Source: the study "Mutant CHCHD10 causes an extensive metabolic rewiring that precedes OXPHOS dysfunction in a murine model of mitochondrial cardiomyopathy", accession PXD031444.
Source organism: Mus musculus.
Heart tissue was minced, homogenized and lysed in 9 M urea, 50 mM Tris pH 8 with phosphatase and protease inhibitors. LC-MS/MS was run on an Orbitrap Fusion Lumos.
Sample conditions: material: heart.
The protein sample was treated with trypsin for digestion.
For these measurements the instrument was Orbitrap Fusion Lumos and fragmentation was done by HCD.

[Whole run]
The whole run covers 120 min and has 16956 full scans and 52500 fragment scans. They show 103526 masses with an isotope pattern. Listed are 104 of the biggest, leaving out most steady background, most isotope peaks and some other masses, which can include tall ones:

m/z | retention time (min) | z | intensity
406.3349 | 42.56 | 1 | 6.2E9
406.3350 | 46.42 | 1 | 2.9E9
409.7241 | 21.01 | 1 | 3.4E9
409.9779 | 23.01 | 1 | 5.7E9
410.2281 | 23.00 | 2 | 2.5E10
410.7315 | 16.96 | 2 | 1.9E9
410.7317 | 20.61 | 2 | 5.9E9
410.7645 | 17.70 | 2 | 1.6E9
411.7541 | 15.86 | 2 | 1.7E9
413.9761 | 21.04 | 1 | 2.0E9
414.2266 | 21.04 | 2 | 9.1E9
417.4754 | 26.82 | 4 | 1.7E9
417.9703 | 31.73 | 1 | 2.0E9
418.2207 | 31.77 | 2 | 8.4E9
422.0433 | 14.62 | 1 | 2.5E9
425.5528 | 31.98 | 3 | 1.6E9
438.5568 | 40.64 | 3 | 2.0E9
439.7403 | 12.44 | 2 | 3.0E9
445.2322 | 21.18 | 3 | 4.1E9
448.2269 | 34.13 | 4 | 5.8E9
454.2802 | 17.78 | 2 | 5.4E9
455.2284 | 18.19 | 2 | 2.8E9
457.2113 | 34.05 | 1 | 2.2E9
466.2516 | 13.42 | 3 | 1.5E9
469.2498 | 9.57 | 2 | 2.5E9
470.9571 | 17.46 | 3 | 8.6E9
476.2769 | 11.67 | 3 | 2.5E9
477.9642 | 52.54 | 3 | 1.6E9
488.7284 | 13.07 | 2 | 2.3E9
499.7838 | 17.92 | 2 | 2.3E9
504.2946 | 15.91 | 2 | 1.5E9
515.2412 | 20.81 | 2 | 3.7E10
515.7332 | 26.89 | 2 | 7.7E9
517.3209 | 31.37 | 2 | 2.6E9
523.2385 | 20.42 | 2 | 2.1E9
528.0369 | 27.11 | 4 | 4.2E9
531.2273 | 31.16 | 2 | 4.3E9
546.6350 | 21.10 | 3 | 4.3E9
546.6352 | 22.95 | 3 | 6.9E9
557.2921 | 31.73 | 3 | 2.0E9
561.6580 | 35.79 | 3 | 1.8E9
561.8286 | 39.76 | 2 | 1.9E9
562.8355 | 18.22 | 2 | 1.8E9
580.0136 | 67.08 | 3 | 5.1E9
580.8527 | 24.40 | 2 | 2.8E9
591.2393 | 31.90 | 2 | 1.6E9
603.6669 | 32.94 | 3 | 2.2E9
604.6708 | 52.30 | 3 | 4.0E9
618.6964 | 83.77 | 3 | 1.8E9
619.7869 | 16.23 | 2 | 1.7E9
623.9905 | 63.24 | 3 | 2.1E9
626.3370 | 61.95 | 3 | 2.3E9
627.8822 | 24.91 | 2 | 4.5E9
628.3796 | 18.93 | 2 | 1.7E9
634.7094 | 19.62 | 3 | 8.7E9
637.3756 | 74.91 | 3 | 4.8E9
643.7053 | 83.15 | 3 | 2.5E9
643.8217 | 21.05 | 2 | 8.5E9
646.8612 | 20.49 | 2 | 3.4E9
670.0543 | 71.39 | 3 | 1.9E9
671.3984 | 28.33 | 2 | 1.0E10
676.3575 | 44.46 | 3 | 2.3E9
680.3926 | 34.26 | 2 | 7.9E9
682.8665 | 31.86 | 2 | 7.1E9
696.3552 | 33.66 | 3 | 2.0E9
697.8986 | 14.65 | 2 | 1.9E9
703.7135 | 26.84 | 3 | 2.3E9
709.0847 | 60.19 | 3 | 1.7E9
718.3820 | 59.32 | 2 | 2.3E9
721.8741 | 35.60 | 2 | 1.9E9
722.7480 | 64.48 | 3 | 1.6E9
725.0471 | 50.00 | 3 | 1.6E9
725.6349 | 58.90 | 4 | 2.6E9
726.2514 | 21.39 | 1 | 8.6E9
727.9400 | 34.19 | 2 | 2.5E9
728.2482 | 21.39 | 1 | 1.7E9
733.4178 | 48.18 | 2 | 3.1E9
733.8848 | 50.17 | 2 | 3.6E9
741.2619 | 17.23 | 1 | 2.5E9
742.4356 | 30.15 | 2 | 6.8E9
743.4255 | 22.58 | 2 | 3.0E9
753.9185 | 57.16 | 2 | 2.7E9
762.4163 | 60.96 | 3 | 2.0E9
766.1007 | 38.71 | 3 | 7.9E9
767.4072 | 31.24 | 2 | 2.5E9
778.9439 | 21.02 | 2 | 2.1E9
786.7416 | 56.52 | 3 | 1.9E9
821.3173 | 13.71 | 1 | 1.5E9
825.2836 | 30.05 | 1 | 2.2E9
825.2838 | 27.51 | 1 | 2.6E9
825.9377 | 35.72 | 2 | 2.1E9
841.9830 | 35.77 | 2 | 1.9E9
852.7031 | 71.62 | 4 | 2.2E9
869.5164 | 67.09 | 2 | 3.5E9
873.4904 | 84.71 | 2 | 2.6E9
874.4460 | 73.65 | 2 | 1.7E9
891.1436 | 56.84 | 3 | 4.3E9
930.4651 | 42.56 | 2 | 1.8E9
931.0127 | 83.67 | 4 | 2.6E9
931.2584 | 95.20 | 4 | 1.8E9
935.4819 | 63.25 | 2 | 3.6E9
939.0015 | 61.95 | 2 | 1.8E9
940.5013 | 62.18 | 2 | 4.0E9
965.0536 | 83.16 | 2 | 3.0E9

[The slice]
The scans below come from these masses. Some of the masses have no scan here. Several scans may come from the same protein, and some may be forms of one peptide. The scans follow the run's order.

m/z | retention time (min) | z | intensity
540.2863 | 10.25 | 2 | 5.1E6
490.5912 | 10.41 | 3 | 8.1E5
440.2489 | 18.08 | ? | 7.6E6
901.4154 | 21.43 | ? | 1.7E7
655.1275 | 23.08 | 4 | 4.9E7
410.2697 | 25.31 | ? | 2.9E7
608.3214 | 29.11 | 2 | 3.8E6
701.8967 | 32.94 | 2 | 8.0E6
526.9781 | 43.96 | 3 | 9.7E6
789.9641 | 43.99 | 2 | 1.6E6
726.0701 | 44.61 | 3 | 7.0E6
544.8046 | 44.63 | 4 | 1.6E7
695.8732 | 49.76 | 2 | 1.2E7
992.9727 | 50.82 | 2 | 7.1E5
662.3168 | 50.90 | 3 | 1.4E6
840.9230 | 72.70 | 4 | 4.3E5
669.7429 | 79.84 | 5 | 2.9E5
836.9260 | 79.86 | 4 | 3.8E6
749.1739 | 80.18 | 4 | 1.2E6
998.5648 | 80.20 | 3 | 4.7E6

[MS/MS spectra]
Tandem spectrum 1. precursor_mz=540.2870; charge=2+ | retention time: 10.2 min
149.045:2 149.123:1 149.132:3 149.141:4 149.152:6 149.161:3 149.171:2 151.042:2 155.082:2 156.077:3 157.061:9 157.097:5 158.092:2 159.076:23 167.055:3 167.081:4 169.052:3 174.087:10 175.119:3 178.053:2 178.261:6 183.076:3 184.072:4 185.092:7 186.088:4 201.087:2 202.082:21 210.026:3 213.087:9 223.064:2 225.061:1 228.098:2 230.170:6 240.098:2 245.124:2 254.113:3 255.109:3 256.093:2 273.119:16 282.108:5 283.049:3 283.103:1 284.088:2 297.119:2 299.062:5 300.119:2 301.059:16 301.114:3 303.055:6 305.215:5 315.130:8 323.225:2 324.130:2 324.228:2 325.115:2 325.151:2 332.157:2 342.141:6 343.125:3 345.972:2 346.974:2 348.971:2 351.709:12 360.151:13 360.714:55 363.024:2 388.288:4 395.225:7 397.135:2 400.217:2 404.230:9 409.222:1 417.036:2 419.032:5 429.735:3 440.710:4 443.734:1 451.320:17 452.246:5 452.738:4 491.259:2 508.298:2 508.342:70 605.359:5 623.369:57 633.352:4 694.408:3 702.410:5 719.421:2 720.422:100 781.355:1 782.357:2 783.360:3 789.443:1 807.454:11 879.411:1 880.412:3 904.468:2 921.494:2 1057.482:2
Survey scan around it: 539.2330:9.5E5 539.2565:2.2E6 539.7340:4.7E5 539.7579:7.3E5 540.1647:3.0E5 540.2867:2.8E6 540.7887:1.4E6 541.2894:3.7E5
Fragment ions:
* 451.320 = y(1) +K(tmtpro)
* 508.342 = y(2) +G
* 623.369 = y(3) +D
* 720.422 = y(4) +P
* 360.714 = y(4)++
* 807.454 = y(5) +S
* 404.230 = y(5)++
* 921.494 = y(6) +N
* 159.076 = b(2) +SA
* 273.119 = b(3) +N
* 360.151 = b(4) +S
* 605.359 = y(3)-H2O
* 702.410 = y(4)-H2O
* 351.709 = y(4)-H2O++
* 789.443 = y(5)-H2O
* 395.225 = y(5)-H2O++
* 904.468 = y(6)-NH3
* 452.246 = y(6)-H2O++
* 452.738 = y(6)-NH3++
* 255.109 = b(3)-H2O
* 256.093 = b(3)-NH3
* 342.141 = b(4)-H2O
* 343.125 = b(4)-NH3
* 245.124 = a(3)
* 332.157 = a(4)
* 157.097 = SP-CO internal
* 158.092 = AN-CO internal
* 167.081 = SP-H2O internal
* 174.087 = NS-CO internal
* 184.072 = NS-H2O internal
* 185.092 = SP internal
* 186.088 = AN internal
* 202.082 = NS internal
* 213.087 = PD internal
* 282.108 = SPD-H2O internal
* 300.119 = SPD internal
* 305.215 = intact tag
Leading candidate: SANSPDGK(tmtpro) 99%
Protein: Elongation factor 2 (Eef2, P58252)

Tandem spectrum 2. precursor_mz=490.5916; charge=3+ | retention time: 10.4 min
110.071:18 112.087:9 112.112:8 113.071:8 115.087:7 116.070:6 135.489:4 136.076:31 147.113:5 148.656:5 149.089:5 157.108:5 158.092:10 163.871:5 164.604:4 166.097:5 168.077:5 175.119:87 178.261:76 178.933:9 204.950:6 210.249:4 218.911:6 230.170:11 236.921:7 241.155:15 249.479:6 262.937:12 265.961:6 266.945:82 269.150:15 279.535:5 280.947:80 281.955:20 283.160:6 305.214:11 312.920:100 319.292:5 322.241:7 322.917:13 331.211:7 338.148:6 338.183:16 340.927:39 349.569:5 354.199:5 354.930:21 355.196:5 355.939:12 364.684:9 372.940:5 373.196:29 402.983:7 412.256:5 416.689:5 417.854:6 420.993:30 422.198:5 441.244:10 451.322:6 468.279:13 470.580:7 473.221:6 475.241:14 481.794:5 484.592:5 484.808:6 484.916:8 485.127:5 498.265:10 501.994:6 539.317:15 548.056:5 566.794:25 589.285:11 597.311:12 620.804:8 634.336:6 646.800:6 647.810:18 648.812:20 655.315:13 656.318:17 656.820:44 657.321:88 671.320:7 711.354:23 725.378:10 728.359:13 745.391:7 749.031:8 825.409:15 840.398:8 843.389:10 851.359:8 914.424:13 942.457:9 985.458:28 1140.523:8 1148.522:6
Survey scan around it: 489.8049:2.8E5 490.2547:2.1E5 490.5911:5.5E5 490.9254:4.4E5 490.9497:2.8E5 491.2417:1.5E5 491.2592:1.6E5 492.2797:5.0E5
Fragment ions:
* 175.119 = y(1) +R
* 338.183 = y(2) +Y
* 475.241 = y(3) +H
* 589.285 = y(4) +N
* 745.391 = y(5) +R
* 373.196 = y(5)++
* 468.279 = b(1) +(tmtpro)-Y
* 539.317 = b(2) +A
* 725.378 = b(4) +AD
* 441.244 = b(5)++ +R
* 498.265 = b(6)++ +N
* 566.794 = b(7)++ +H
* 157.108 = y(1)-H2O
* 158.092 = y(1)-NH3
* 728.359 = y(5)-NH3
* 364.684 = y(5)-NH3++
* 843.389 = y(6)-NH3
* 422.198 = y(6)-NH3++
* 914.424 = y(7)-NH3
* 985.458 = y(8)-NH3
* 484.592 = prec-H2O+++
* 484.916 = prec-NH3+++
* 110.071 = imm H
* 112.087 = imm R-NH3
* 136.076 = imm Y
* 305.214 = intact tag
Leading candidate: (tmtpro)-YAADRNHYR 99%
Protein: Y-box-binding protein 1 (Ybx1, P62960)

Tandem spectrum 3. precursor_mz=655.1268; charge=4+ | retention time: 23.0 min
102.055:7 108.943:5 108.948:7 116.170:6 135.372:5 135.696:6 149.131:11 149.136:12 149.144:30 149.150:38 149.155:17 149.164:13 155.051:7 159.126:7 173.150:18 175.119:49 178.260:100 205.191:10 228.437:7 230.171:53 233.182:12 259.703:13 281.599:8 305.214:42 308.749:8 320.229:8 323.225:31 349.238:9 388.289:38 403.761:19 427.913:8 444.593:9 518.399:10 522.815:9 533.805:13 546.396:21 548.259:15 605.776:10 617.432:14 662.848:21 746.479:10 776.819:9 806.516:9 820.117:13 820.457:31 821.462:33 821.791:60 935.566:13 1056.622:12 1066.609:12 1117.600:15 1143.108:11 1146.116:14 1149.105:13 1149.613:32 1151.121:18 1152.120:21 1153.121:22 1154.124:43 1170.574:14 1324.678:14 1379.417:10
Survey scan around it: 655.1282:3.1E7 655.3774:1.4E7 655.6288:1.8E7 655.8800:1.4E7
Fragment ions: none made
Leading candidate: unassigned

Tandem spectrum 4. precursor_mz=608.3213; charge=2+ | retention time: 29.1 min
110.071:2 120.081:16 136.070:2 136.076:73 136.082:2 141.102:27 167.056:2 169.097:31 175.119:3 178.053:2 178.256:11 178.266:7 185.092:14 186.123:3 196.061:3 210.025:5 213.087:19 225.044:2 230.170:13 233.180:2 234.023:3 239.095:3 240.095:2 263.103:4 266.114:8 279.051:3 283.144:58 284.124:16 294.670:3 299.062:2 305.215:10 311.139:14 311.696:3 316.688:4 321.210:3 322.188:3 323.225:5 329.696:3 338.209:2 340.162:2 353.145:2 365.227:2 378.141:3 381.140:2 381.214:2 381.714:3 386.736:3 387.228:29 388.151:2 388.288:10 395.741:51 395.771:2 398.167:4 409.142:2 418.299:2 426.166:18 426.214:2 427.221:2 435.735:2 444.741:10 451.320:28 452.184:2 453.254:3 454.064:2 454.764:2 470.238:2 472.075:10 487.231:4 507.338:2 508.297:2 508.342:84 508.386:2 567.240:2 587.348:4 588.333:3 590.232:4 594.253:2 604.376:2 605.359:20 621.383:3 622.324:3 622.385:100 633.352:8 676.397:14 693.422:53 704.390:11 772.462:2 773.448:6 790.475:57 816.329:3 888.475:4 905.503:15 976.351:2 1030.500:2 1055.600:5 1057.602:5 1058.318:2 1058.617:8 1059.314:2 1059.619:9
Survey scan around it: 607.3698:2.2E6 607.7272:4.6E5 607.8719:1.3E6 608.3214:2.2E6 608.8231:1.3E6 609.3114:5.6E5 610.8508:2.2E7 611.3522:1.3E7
Fragment ions:
* 451.320 = y(1) +K(tmtpro)
* 508.342 = y(2) +G
* 622.385 = y(3) +N
* 693.422 = y(4) +A
* 790.475 = y(5) +P
* 395.741 = y(5)++
* 905.503 = y(6) +D
* 453.254 = y(6)++
* 311.139 = b(2) +YF
* 426.166 = b(3) +D
* 594.253 = b(5) +PA
* 604.376 = y(3)-H2O
* 605.359 = y(3)-NH3
* 676.397 = y(4)-NH3
* 773.448 = y(5)-NH3
* 387.228 = y(5)-NH3++
* 888.475 = y(6)-NH3
* 444.741 = y(6)-NH3++
* 283.144 = a(2)
* 398.167 = a(3)
* 141.102 = PA-CO internal
* 169.097 = PA internal
* 185.092 = DP-CO internal
* 213.087 = DP internal
* 263.103 = FD internal
* 284.124 = DPA internal
* 340.162 = PANG internal
* 120.081 = imm F
* 136.076 = imm Y
* 305.215 = intact tag
Leading candidate: YFDPANGK(tmtpro) 99%
Protein: Elongation factor 2 (Eef2, P58252)

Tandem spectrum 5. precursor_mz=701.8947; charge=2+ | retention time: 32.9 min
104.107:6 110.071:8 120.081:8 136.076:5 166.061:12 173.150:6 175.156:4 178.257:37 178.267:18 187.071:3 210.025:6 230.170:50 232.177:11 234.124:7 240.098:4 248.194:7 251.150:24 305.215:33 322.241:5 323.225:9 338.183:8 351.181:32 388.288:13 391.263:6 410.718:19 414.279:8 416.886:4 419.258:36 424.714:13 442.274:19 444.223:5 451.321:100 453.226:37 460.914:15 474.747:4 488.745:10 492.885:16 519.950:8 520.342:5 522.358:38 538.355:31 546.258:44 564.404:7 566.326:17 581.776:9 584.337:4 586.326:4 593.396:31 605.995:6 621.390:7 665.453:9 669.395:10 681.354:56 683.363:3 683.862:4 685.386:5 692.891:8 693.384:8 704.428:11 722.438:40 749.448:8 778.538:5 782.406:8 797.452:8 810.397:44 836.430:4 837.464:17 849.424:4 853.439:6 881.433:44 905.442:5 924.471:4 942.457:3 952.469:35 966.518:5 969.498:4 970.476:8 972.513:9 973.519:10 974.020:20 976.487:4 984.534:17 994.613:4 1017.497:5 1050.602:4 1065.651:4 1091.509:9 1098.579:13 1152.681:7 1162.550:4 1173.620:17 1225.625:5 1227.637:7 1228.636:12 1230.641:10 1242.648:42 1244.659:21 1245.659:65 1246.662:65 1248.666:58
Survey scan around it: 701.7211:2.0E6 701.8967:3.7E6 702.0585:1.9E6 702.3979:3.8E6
Fragment ions:
* 451.321 = y(1) +K(tmtpro)
* 522.358 = y(2) +A
* 593.396 = y(3) +A
* 722.438 = y(4) +E
* 837.464 = y(5) +D
* 984.534 = y(6) +F
* 419.258 = b(1) +(tmtpro)-N
* 566.326 = b(2) +F
* 681.354 = b(3) +D
* 810.397 = b(4) +E
* 881.433 = b(5) +A
* 952.469 = b(6) +A
* 704.428 = y(4)-H2O
* 966.518 = y(6)-H2O
* 391.263 = a(1)
* 782.406 = a(4)
* 853.439 = a(5)
* 924.471 = a(6)
* 692.891 = prec-H2O++
* 693.384 = prec-NH3++
* 120.081 = imm F
* 305.215 = intact tag
Leading candidate: (tmtpro)-NFDEAAK(tmtpro) 99%
Protein: Cytochrome c oxidase assembly factor 7 (Coa7, Q921H9)
Probably co-isolated: (tmtpro)-HSGDFGADAQGAM(ox)SK(tmtpro) (3+, m/z 701.69): y(2) 538.355, b(3) 586.326, y(3) 685.386, b(6) 905.442, b(7) 976.487, b(8) 1091.509, b(9) 1162.550

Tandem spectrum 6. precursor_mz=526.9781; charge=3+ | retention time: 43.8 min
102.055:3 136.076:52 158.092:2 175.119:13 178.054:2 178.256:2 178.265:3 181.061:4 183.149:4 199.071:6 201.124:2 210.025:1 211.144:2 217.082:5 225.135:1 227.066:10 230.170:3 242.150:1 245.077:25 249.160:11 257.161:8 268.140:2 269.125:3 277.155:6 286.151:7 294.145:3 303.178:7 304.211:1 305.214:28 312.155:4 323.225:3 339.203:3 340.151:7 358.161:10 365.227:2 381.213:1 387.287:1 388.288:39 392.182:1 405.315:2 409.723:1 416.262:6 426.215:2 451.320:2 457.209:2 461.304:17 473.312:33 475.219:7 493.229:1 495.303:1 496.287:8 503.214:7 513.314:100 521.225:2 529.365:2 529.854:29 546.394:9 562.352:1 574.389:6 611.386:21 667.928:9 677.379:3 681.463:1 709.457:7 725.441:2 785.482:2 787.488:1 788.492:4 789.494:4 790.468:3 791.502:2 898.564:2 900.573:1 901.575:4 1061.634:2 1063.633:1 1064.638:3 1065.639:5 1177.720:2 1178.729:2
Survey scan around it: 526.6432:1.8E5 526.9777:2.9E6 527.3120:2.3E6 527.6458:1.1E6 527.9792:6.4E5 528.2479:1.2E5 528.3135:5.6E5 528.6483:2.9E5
Fragment ions:
* 175.119 = y(1) +R
* 303.178 = y(2) +Q
* 416.262 = y(3) +I
* 513.314 = y(4) +P
* 257.161 = y(4)++
* 473.312 = y(5)++ +K(tmtpro)
* 529.854 = y(6)++ +L
* 611.386 = y(7)++ +Y
* 667.928 = y(8)++ +L
* 725.441 = y(9)++ +D
* 245.077 = b(2) +ED
* 358.161 = b(3) +L
* 521.225 = b(4) +Y
* 158.092 = y(1)-NH3
* 286.151 = y(2)-NH3
* 495.303 = y(4)-H2O
* 496.287 = y(4)-NH3
* 227.066 = b(2)-H2O
* 340.151 = b(3)-H2O
* 503.214 = b(4)-H2O
* 102.055 = a(1)
* 217.082 = a(2)
* 493.229 = a(4)
* 183.149 = PI-CO internal
* 211.144 = PI internal
* 242.150 = IQ internal
* 249.160 = LY-CO internal
* 277.155 = LY internal
* 339.203 = PIQ internal
* 392.182 = DLY internal
* 546.394 = LK(tmtpro) internal
* 709.457 = YLK(tmtpro) internal
* 136.076 = imm Y
* 305.214 = intact tag
Leading candidate: EDLYLK(tmtpro)PIQR 99%
Protein: Elongation factor 2 (Eef2, P58252)

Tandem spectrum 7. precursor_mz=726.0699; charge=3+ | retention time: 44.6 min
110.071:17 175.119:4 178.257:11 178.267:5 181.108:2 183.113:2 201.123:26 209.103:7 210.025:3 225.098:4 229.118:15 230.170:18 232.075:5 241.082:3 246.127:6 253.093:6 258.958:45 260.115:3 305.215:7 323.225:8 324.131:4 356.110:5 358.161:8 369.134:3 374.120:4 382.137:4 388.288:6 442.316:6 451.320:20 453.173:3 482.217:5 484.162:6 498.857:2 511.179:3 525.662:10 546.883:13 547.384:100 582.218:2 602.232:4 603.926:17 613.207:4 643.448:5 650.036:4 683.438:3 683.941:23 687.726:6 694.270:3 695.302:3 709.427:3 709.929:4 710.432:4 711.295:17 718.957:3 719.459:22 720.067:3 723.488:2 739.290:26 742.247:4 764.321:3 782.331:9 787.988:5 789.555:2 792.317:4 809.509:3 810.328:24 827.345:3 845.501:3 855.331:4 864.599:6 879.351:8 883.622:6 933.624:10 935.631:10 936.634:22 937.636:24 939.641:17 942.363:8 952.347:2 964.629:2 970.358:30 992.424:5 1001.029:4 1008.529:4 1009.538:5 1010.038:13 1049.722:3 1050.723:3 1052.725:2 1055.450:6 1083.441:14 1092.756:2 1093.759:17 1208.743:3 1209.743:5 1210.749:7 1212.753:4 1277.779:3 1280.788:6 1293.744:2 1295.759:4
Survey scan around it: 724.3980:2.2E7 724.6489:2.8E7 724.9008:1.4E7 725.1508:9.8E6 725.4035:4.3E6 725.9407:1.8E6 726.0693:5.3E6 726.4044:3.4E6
Fragment ions:
* 451.320 = y(1) +K(tmtpro)
* 883.622 = y(2) +K(tmtpro)
* 442.316 = y(2)++
* 498.857 = y(3)++ +I
* 1093.759 = y(4) +P
* 547.384 = y(4)++
* 603.926 = y(5)++ +I
* 683.941 = y(6)++ +C(cam)
* 719.459 = y(7)++ +A
* 787.988 = y(8)++ +H
* 845.501 = y(9)++ +D
* 650.036 = y(11)+++ +EE
* 687.726 = y(12)+++ +L
* 229.118 = b(2) +DL
* 358.161 = b(3) +E
* 602.232 = b(5) +ED
* 739.290 = b(6) +H
* 810.328 = b(7) +A
* 970.358 = b(8) +C(cam)
* 1083.441 = b(9) +I
* 792.317 = b(7)-H2O
* 952.347 = b(8)-H2O
* 201.123 = a(2)
* 711.295 = a(6)
* 782.331 = a(7)
* 942.363 = a(8)
* 1055.450 = a(9)
* 720.067 = prec-H2O+++
* 181.108 = HA-CO internal
* 209.103 = HA internal
* 225.098 = DH-CO internal
* 232.075 = AC(cam) internal
* 253.093 = DH internal
* 324.131 = DHA internal
* 356.110 = EED-H2O internal
* 369.134 = HAC(cam) internal
* 374.120 = EED internal
* 382.137 = EDH internal
* 453.173 = EDHA internal
* 482.217 = HAC(cam)I internal
* 484.162 = DHAC(cam) internal
* 511.179 = EEDH internal
* 643.448 = PIK(tmtpro) internal
* 110.071 = imm H
* 305.215 = intact tag
Leading candidate: DLEEDHAC(cam)IPIK(tmtpro)K(tmtpro) 99%
Protein: Elongation factor 2 (Eef2, P58252)

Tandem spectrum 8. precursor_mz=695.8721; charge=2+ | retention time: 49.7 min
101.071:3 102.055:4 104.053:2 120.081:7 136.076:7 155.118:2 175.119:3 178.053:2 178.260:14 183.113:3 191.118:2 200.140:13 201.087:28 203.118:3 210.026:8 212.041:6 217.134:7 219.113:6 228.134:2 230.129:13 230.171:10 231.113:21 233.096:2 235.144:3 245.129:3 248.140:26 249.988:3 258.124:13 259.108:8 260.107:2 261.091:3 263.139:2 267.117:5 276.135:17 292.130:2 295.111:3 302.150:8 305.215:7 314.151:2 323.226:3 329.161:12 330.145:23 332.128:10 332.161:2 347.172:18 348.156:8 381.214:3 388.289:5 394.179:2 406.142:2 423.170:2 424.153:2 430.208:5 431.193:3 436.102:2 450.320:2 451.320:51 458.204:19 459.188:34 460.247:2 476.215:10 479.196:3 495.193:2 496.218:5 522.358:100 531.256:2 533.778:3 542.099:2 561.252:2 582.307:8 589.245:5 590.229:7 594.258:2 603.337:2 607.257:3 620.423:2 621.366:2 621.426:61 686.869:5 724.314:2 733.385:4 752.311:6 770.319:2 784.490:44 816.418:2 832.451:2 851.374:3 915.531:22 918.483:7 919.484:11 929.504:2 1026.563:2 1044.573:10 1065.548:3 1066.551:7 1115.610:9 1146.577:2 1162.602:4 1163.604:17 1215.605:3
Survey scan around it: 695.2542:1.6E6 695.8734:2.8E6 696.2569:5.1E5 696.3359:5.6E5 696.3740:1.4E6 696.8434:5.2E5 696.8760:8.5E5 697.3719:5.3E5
Fragment ions:
* 451.320 = y(1) +K(tmtpro)
* 522.358 = y(2) +A
* 621.426 = y(3) +V
* 784.490 = y(4) +Y
* 915.531 = y(5) +M
* 1044.573 = y(6) +E
* 1115.610 = y(7) +A
* 276.135 = b(2) +QF
* 347.172 = b(3) +A
* 476.215 = b(4) +E
* 607.257 = b(5) +M
* 770.319 = b(6) +Y
* 1026.563 = y(6)-H2O
* 258.124 = b(2)-H2O
* 259.108 = b(2)-NH3
* 329.161 = b(3)-H2O
* 330.145 = b(3)-NH3
* 458.204 = b(4)-H2O
* 459.188 = b(4)-NH3
* 589.245 = b(5)-H2O
* 590.229 = b(5)-NH3
* 752.311 = b(6)-H2O
* 851.374 = b(7)-H2O
* 101.071 = a(1)
* 248.140 = a(2)
* 686.869 = prec-H2O++
* 191.118 = FA-CO internal
* 201.087 = AE internal
* 219.113 = FA internal
* 233.096 = EM-CO internal
* 235.144 = YV-CO internal
* 261.091 = EM internal
* 263.139 = YV internal
* 267.117 = MY-CO internal
* 295.111 = MY internal
* 332.128 = AEM internal
* 348.156 = FAE internal
* 394.179 = MYV internal
* 406.142 = EMY-H2O internal
* 424.153 = EMY internal
* 479.196 = FAEM internal
* 495.193 = AEMY internal
* 102.055 = imm E
* 104.053 = imm M
* 120.081 = imm F
* 136.076 = imm Y
* 305.215 = intact tag
Leading candidate: QFAEMYVAK(tmtpro) 99%
Protein: Elongation factor 2 (Eef2, P58252)

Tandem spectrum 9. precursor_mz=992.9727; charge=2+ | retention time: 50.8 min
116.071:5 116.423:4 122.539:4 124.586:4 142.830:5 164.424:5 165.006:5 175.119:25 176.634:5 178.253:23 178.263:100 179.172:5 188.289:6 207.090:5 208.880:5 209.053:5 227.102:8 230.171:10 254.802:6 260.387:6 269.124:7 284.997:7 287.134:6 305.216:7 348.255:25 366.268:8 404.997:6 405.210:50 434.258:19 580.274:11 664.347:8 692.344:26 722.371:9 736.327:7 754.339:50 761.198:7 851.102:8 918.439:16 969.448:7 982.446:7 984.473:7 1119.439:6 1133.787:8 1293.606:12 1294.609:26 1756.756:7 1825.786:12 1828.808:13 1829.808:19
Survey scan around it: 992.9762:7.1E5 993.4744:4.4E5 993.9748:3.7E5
Fragment ions:
* 175.119 = y(1) +R
* 405.210 = y(3) +TE
* 754.339 = y(6) +SFD
* 1293.606 = y(11)
* 434.258 = b(1) +(tmtpro)-E
* 692.344 = b(3) +EE
* 918.439 = b(5) +PE
* 287.134 = y(2)-NH3
* 736.327 = y(6)-H2O
* 664.347 = a(3)
* 305.216 = intact tag
Leading candidate: (tmtpro)-EEEPEVVDSFDTER 90%
Protein: Large ribosomal subunit protein mL55 (Mrpl55, Q9CZ83)

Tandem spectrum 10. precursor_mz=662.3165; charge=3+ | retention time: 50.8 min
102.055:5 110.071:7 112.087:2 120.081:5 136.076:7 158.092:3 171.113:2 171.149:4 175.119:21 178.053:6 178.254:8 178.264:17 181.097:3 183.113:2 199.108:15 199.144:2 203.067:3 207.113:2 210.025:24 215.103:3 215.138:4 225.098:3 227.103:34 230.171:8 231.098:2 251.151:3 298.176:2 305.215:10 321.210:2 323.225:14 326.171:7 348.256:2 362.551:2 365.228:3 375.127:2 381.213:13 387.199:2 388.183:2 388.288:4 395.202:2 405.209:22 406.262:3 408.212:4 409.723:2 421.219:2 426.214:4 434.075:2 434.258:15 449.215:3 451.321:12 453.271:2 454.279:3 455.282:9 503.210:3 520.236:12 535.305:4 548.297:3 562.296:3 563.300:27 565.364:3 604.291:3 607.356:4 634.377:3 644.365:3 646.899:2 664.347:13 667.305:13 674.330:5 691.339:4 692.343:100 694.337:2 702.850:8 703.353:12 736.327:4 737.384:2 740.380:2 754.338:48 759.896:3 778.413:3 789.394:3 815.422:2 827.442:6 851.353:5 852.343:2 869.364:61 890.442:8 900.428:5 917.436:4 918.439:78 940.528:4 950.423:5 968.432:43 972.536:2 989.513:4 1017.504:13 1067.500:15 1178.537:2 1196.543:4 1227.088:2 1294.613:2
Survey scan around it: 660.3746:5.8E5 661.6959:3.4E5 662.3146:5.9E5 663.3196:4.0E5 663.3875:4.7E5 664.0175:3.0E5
Same neutral mass as scan 9, at another charge and at about the same time. Shared peaks include that scan's b(1), b(3), b(5), y(1), y(3) and y(6).
Fragment ions:
* 175.119 = y(1) +R
* 405.209 = y(3) +TE
* 520.236 = y(4) +D
* 667.305 = y(5) +F
* 754.338 = y(6) +S
* 869.364 = y(7) +D
* 968.432 = y(8) +V
* 1067.500 = y(9) +V
* 1196.543 = y(10) +E
* 434.258 = b(1) +(tmtpro)-E
* 563.300 = b(2) +E
* 692.343 = b(3) +E
* 789.394 = b(4) +P
* 918.439 = b(5) +E
* 1017.504 = b(6) +V
* 158.092 = y(1)-NH3
* 387.199 = y(3)-H2O
* 388.183 = y(3)-NH3
* 503.210 = y(4)-NH3
* 736.327 = y(6)-H2O
* 851.353 = y(7)-H2O
* 852.343 = y(7)-NH3
* 950.423 = y(8)-H2O
* 1178.537 = y(10)-H2O
* 674.330 = b(3)-H2O
* 900.428 = b(5)-H2O
* 406.262 = a(1)
* 535.305 = a(2)
* 664.347 = a(3)
* 890.442 = a(5)
* 989.513 = a(6)
* 171.149 = VV-CO internal
* 199.108 = EP-CO internal
* 199.144 = VV internal
* 203.067 = DS internal
* 215.103 = VD internal
* 227.103 = EP internal
* 231.098 = TE internal
* 326.171 = PEV internal
* 102.055 = imm E
* 112.087 = imm R-NH3
* 120.081 = imm F
* 305.215 = intact tag
Leading candidate: (tmtpro)-EEEPEVVDSFDTER 99%
Protein: Large ribosomal subunit protein mL55 (Mrpl55, Q9CZ83)

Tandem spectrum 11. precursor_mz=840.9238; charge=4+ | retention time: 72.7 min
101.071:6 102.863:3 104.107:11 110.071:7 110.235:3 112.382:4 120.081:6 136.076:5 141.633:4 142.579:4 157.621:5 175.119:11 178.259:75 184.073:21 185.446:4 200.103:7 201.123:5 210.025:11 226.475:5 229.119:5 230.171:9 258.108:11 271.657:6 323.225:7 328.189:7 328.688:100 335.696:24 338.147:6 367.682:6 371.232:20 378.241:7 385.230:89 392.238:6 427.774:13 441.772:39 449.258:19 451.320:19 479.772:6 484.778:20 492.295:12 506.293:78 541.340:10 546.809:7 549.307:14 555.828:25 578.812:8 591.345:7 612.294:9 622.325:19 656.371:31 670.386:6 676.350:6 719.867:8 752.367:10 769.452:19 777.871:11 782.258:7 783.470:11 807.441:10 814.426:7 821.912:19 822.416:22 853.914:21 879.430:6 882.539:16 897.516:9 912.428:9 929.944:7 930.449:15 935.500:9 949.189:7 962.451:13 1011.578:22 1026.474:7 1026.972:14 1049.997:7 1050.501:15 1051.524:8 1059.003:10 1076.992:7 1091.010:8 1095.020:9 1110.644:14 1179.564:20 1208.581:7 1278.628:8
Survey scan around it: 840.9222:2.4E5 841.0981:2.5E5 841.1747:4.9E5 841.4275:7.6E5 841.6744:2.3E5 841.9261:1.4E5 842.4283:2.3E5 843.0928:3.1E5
Fragment ions:
* 175.119 = y(1) +R
* 578.812 = y(6)++
* 853.914 = y(12)++
* 1026.474 = y(15)++ +ETD
* 541.340 = b(2) +(tmtpro)-HV
* 656.371 = b(3) +D
* 328.688 = b(3)++
* 769.452 = b(4) +L
* 385.230 = b(4)++
* 882.539 = b(5) +L
* 441.772 = b(5)++
* 1011.578 = b(6) +E
* 506.293 = b(6)++
* 1110.644 = b(7) +V
* 555.828 = b(7)++
* 591.345 = b(8)++ +A
* 546.809 = y(6)-CH4SO++
* 821.912 = y(12)-CH4SO++
* 200.103 = AQ internal
* 201.123 = DL-CO internal
* 229.119 = DL internal
* 258.108 = QE internal
* 328.189 = VDL internal
* 101.071 = imm Q
* 110.071 = imm H
* 120.081 = imm F
* 822.416 = y(12)-CH4SO++ M+1
* 1026.972 = y(15)++ M+1
Leading candidate: (tmtpro)-HVDLLEVAQETDGFSGSDLK(tmtpro)EM(ox)C(cam)R 90%
Protein: Outer mitochondrial transmembrane helix translocase (Atad1, Q9D5T0)
Probably co-isolated: (tmtpro)-LHDINAQM(ox)VEDQGFLDSLR (3+, m/z 841.10): b(3) 670.386, b(4) 783.470, y(7) 807.441, b(5) 897.516, y(8) 935.500, y(10) 1179.564, y(11) 1278.628

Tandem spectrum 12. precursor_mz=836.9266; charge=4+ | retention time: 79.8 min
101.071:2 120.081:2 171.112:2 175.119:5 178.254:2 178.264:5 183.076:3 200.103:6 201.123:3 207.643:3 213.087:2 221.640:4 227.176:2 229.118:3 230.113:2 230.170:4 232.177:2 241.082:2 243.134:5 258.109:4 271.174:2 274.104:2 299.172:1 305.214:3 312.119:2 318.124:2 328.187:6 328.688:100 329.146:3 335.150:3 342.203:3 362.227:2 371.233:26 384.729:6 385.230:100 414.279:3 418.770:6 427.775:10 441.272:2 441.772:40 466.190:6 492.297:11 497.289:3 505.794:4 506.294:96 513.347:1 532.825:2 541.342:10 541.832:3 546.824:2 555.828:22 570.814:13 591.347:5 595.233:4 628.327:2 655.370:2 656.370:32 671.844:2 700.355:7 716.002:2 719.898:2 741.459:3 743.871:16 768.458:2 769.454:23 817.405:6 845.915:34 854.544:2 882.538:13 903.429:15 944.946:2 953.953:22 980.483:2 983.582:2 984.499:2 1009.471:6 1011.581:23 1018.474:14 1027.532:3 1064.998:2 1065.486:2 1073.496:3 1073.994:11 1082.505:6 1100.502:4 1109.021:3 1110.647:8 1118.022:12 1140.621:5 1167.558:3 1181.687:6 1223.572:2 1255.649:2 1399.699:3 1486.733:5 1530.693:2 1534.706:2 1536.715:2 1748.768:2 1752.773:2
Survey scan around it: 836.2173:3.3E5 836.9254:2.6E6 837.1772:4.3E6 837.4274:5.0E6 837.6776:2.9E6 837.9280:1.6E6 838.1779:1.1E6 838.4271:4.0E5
Against scan 11, this peptide measures about 15.99 Da lighter. Recurring here: that scan's b(5), b(5)++, b(6), b(6)++, b(7), b(7)++, b(8)++ and y(1). Moved by the same mass, divided by the ion's charge: that scan's y(6)++ to 570.814, y(12)++ to 845.915, y(15)++ to 1018.474.
Fragment ions:
* 175.119 = y(1) +R
* 335.150 = y(2) +C(cam)
* 466.190 = y(3) +M
* 595.233 = y(4) +E
* 1027.532 = y(5) +K(tmtpro)
* 1140.621 = y(6) +L
* 570.814 = y(6)++
* 1255.649 = y(7) +D
* 628.327 = y(7)++
* 671.844 = y(8)++ +S
* 1399.699 = y(9) +G
* 700.355 = y(9)++
* 1486.733 = y(10) +S
* 743.871 = y(10)++
* 817.405 = y(11)++ +F
* 845.915 = y(12)++ +G
* 903.429 = y(13)++ +D
* 953.953 = y(14)++ +T
* 1018.474 = y(15)++ +E
* 1082.505 = y(16)++ +Q
* 1118.022 = y(17)++ +A
* 1167.558 = y(18)++ +V
* 221.640 = b(1)++ +(tmtpro)-H
* 541.342 = b(2) +V
* 271.174 = b(2)++
* 656.370 = b(3) +D
* 328.688 = b(3)++
* 769.454 = b(4) +L
* 385.230 = b(4)++
* 882.538 = b(5) +L
* 441.772 = b(5)++
* 1011.581 = b(6) +E
* 506.294 = b(6)++
* 1110.647 = b(7) +V
* 555.828 = b(7)++
* 1181.687 = b(8) +A
* 591.347 = b(8)++
* 655.370 = b(9)++ +Q
* 719.898 = b(10)++ +E
* 318.124 = y(2)-NH3
* 944.946 = y(14)-H2O++
* 1009.471 = y(15)-H2O++
* 1073.496 = y(16)-H2O++
* 1073.994 = y(16)-NH3++
* 1109.021 = y(17)-H2O++
* 1223.572 = y(19)-NH3++
* 497.289 = b(6)-H2O++
* 546.824 = b(7)-H2O++
* 414.279 = a(1)
* 513.347 = a(2)
* 741.459 = a(4)
* 854.544 = a(5)
* 983.582 = a(6)
* 171.112 = VA internal
* 200.103 = AQ internal
* 201.123 = DL-CO internal
* 227.176 = LL internal
* 229.118 = DL internal
* 230.113 = QE-CO internal
* 243.134 = LE internal
* 258.109 = QE internal
* 274.104 = TDG internal
* 299.172 = VAQ internal
* 328.187 = VDL internal
* 329.146 = AQE internal
* 342.203 = DLL internal
* 441.272 = VDLL internal
* 101.071 = imm Q
* 120.081 = imm F
* 305.214 = intact tag
Leading candidate: (tmtpro)-HVDLLEVAQETDGFSGSDLK(tmtpro)EMC(cam)R 99%
Protein: Outer mitochondrial transmembrane helix translocase (Atad1, Q9D5T0)

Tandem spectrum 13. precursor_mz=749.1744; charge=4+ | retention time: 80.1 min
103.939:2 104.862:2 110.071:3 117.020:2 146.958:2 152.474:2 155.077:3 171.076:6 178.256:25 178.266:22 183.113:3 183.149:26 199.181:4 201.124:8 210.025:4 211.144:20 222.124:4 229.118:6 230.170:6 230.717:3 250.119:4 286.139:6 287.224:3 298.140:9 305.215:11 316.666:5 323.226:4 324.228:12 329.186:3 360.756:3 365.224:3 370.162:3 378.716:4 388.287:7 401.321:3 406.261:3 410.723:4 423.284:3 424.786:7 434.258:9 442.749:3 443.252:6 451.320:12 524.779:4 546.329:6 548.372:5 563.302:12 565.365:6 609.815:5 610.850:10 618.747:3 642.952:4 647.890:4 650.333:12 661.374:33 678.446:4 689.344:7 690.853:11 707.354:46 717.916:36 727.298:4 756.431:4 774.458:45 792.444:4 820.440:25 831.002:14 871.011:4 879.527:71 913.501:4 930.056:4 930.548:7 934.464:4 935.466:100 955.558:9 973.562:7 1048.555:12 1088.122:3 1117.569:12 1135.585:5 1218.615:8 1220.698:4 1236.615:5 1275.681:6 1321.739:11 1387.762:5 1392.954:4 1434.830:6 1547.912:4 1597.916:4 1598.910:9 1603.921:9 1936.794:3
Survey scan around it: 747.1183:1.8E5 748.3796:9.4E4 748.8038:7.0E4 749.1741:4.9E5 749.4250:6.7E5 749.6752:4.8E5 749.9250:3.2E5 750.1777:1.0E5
Fragment ions:
* 451.320 = y(1) +K(tmtpro)
* 360.756 = y(3)++ +IR
* 424.786 = y(4)++ +Q
* 546.329 = y(6)++ +QD
* 1220.698 = y(7) +E
* 610.850 = y(7)++
* 1321.739 = y(8) +T
* 661.374 = y(8)++
* 1434.830 = y(9) +I
* 717.916 = y(9)++
* 1547.912 = y(10) +L
* 774.458 = y(10)++
* 831.002 = y(11)++ +I
* 879.527 = y(12)++ +P
* 930.056 = y(13)++ +T
* 973.562 = y(14)++ +S
* 434.258 = b(1) +(tmtpro)-E
* 563.302 = b(2) +E
* 650.333 = b(3) +S
* 707.354 = b(4) +G
* 820.440 = b(5) +L
* 935.466 = b(6) +D
* 1048.555 = b(7) +L
* 1135.585 = b(8) +S
* 871.011 = y(12)-NH3++
* 689.344 = b(4)-H2O
* 1117.569 = b(8)-H2O
* 1218.615 = b(9)-H2O
* 406.261 = a(1)
* 792.444 = a(5)
* 183.113 = LS-H2O internal
* 183.149 = PI-CO internal
* 201.124 = LS internal
* 211.144 = PI internal
* 229.118 = LD internal
* 286.139 = GLD internal
* 324.228 = PIL internal
* 305.215 = intact tag
Leading candidate: (tmtpro)-EESGLDLSTPILITEQDQIRK(tmtpro) 99%
Protein: PGC-1 and ERR-induced regulator in muscle protein 1 (Perm1, Q149B8)

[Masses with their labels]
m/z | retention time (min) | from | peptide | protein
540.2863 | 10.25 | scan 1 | SANSPDGK(tmtpro) | Eef2
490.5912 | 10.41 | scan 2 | (tmtpro)-YAADRNHYR | Ybx1
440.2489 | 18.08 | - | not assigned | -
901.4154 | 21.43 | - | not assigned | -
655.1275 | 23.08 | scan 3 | not assigned | -
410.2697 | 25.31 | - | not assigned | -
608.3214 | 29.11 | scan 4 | YFDPANGK(tmtpro) | Eef2
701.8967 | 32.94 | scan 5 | (tmtpro)-NFDEAAK(tmtpro) | Coa7
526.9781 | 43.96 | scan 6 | EDLYLK(tmtpro)PIQR | Eef2
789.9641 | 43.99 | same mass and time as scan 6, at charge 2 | EDLYLK(tmtpro)PIQR | Eef2
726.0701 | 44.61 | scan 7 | DLEEDHAC(cam)IPIK(tmtpro)K(tmtpro) | Eef2
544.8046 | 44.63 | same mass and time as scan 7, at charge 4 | DLEEDHAC(cam)IPIK(tmtpro)K(tmtpro) | Eef2
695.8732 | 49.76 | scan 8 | QFAEMYVAK(tmtpro) | Eef2
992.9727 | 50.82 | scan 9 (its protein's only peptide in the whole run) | (tmtpro)-EEEPEVVDSFDTER | Mrpl55 (rests on one peptide)
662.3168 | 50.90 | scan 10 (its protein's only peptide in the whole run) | (tmtpro)-EEEPEVVDSFDTER | Mrpl55 (rests on one peptide)
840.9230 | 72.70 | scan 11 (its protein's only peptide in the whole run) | (tmtpro)-HVDLLEVAQETDGFSGSDLK(tmtpro)EM(ox)C(cam)R | Atad1 (rests on one peptide)
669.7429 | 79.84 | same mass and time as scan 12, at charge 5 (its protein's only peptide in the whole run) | (tmtpro)-HVDLLEVAQETDGFSGSDLK(tmtpro)EMC(cam)R | Atad1 (rests on one peptide)
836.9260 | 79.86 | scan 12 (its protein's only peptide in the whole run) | (tmtpro)-HVDLLEVAQETDGFSGSDLK(tmtpro)EMC(cam)R | Atad1 (rests on one peptide)
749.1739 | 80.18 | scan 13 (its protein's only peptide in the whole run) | (tmtpro)-EESGLDLSTPILITEQDQIRK(tmtpro) | Perm1 (rests on one peptide)
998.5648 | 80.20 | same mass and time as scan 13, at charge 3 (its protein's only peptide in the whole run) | (tmtpro)-EESGLDLSTPILITEQDQIRK(tmtpro) | Perm1 (rests on one peptide)

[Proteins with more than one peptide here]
- Scans 1, 4, 6, 7 and 8: 5 peptides of Elongation factor 2 (Eef2, P58252). These scans cover residues 227-235, 265-272, 276-283, 440-449 and 560-572 of its 858 residues.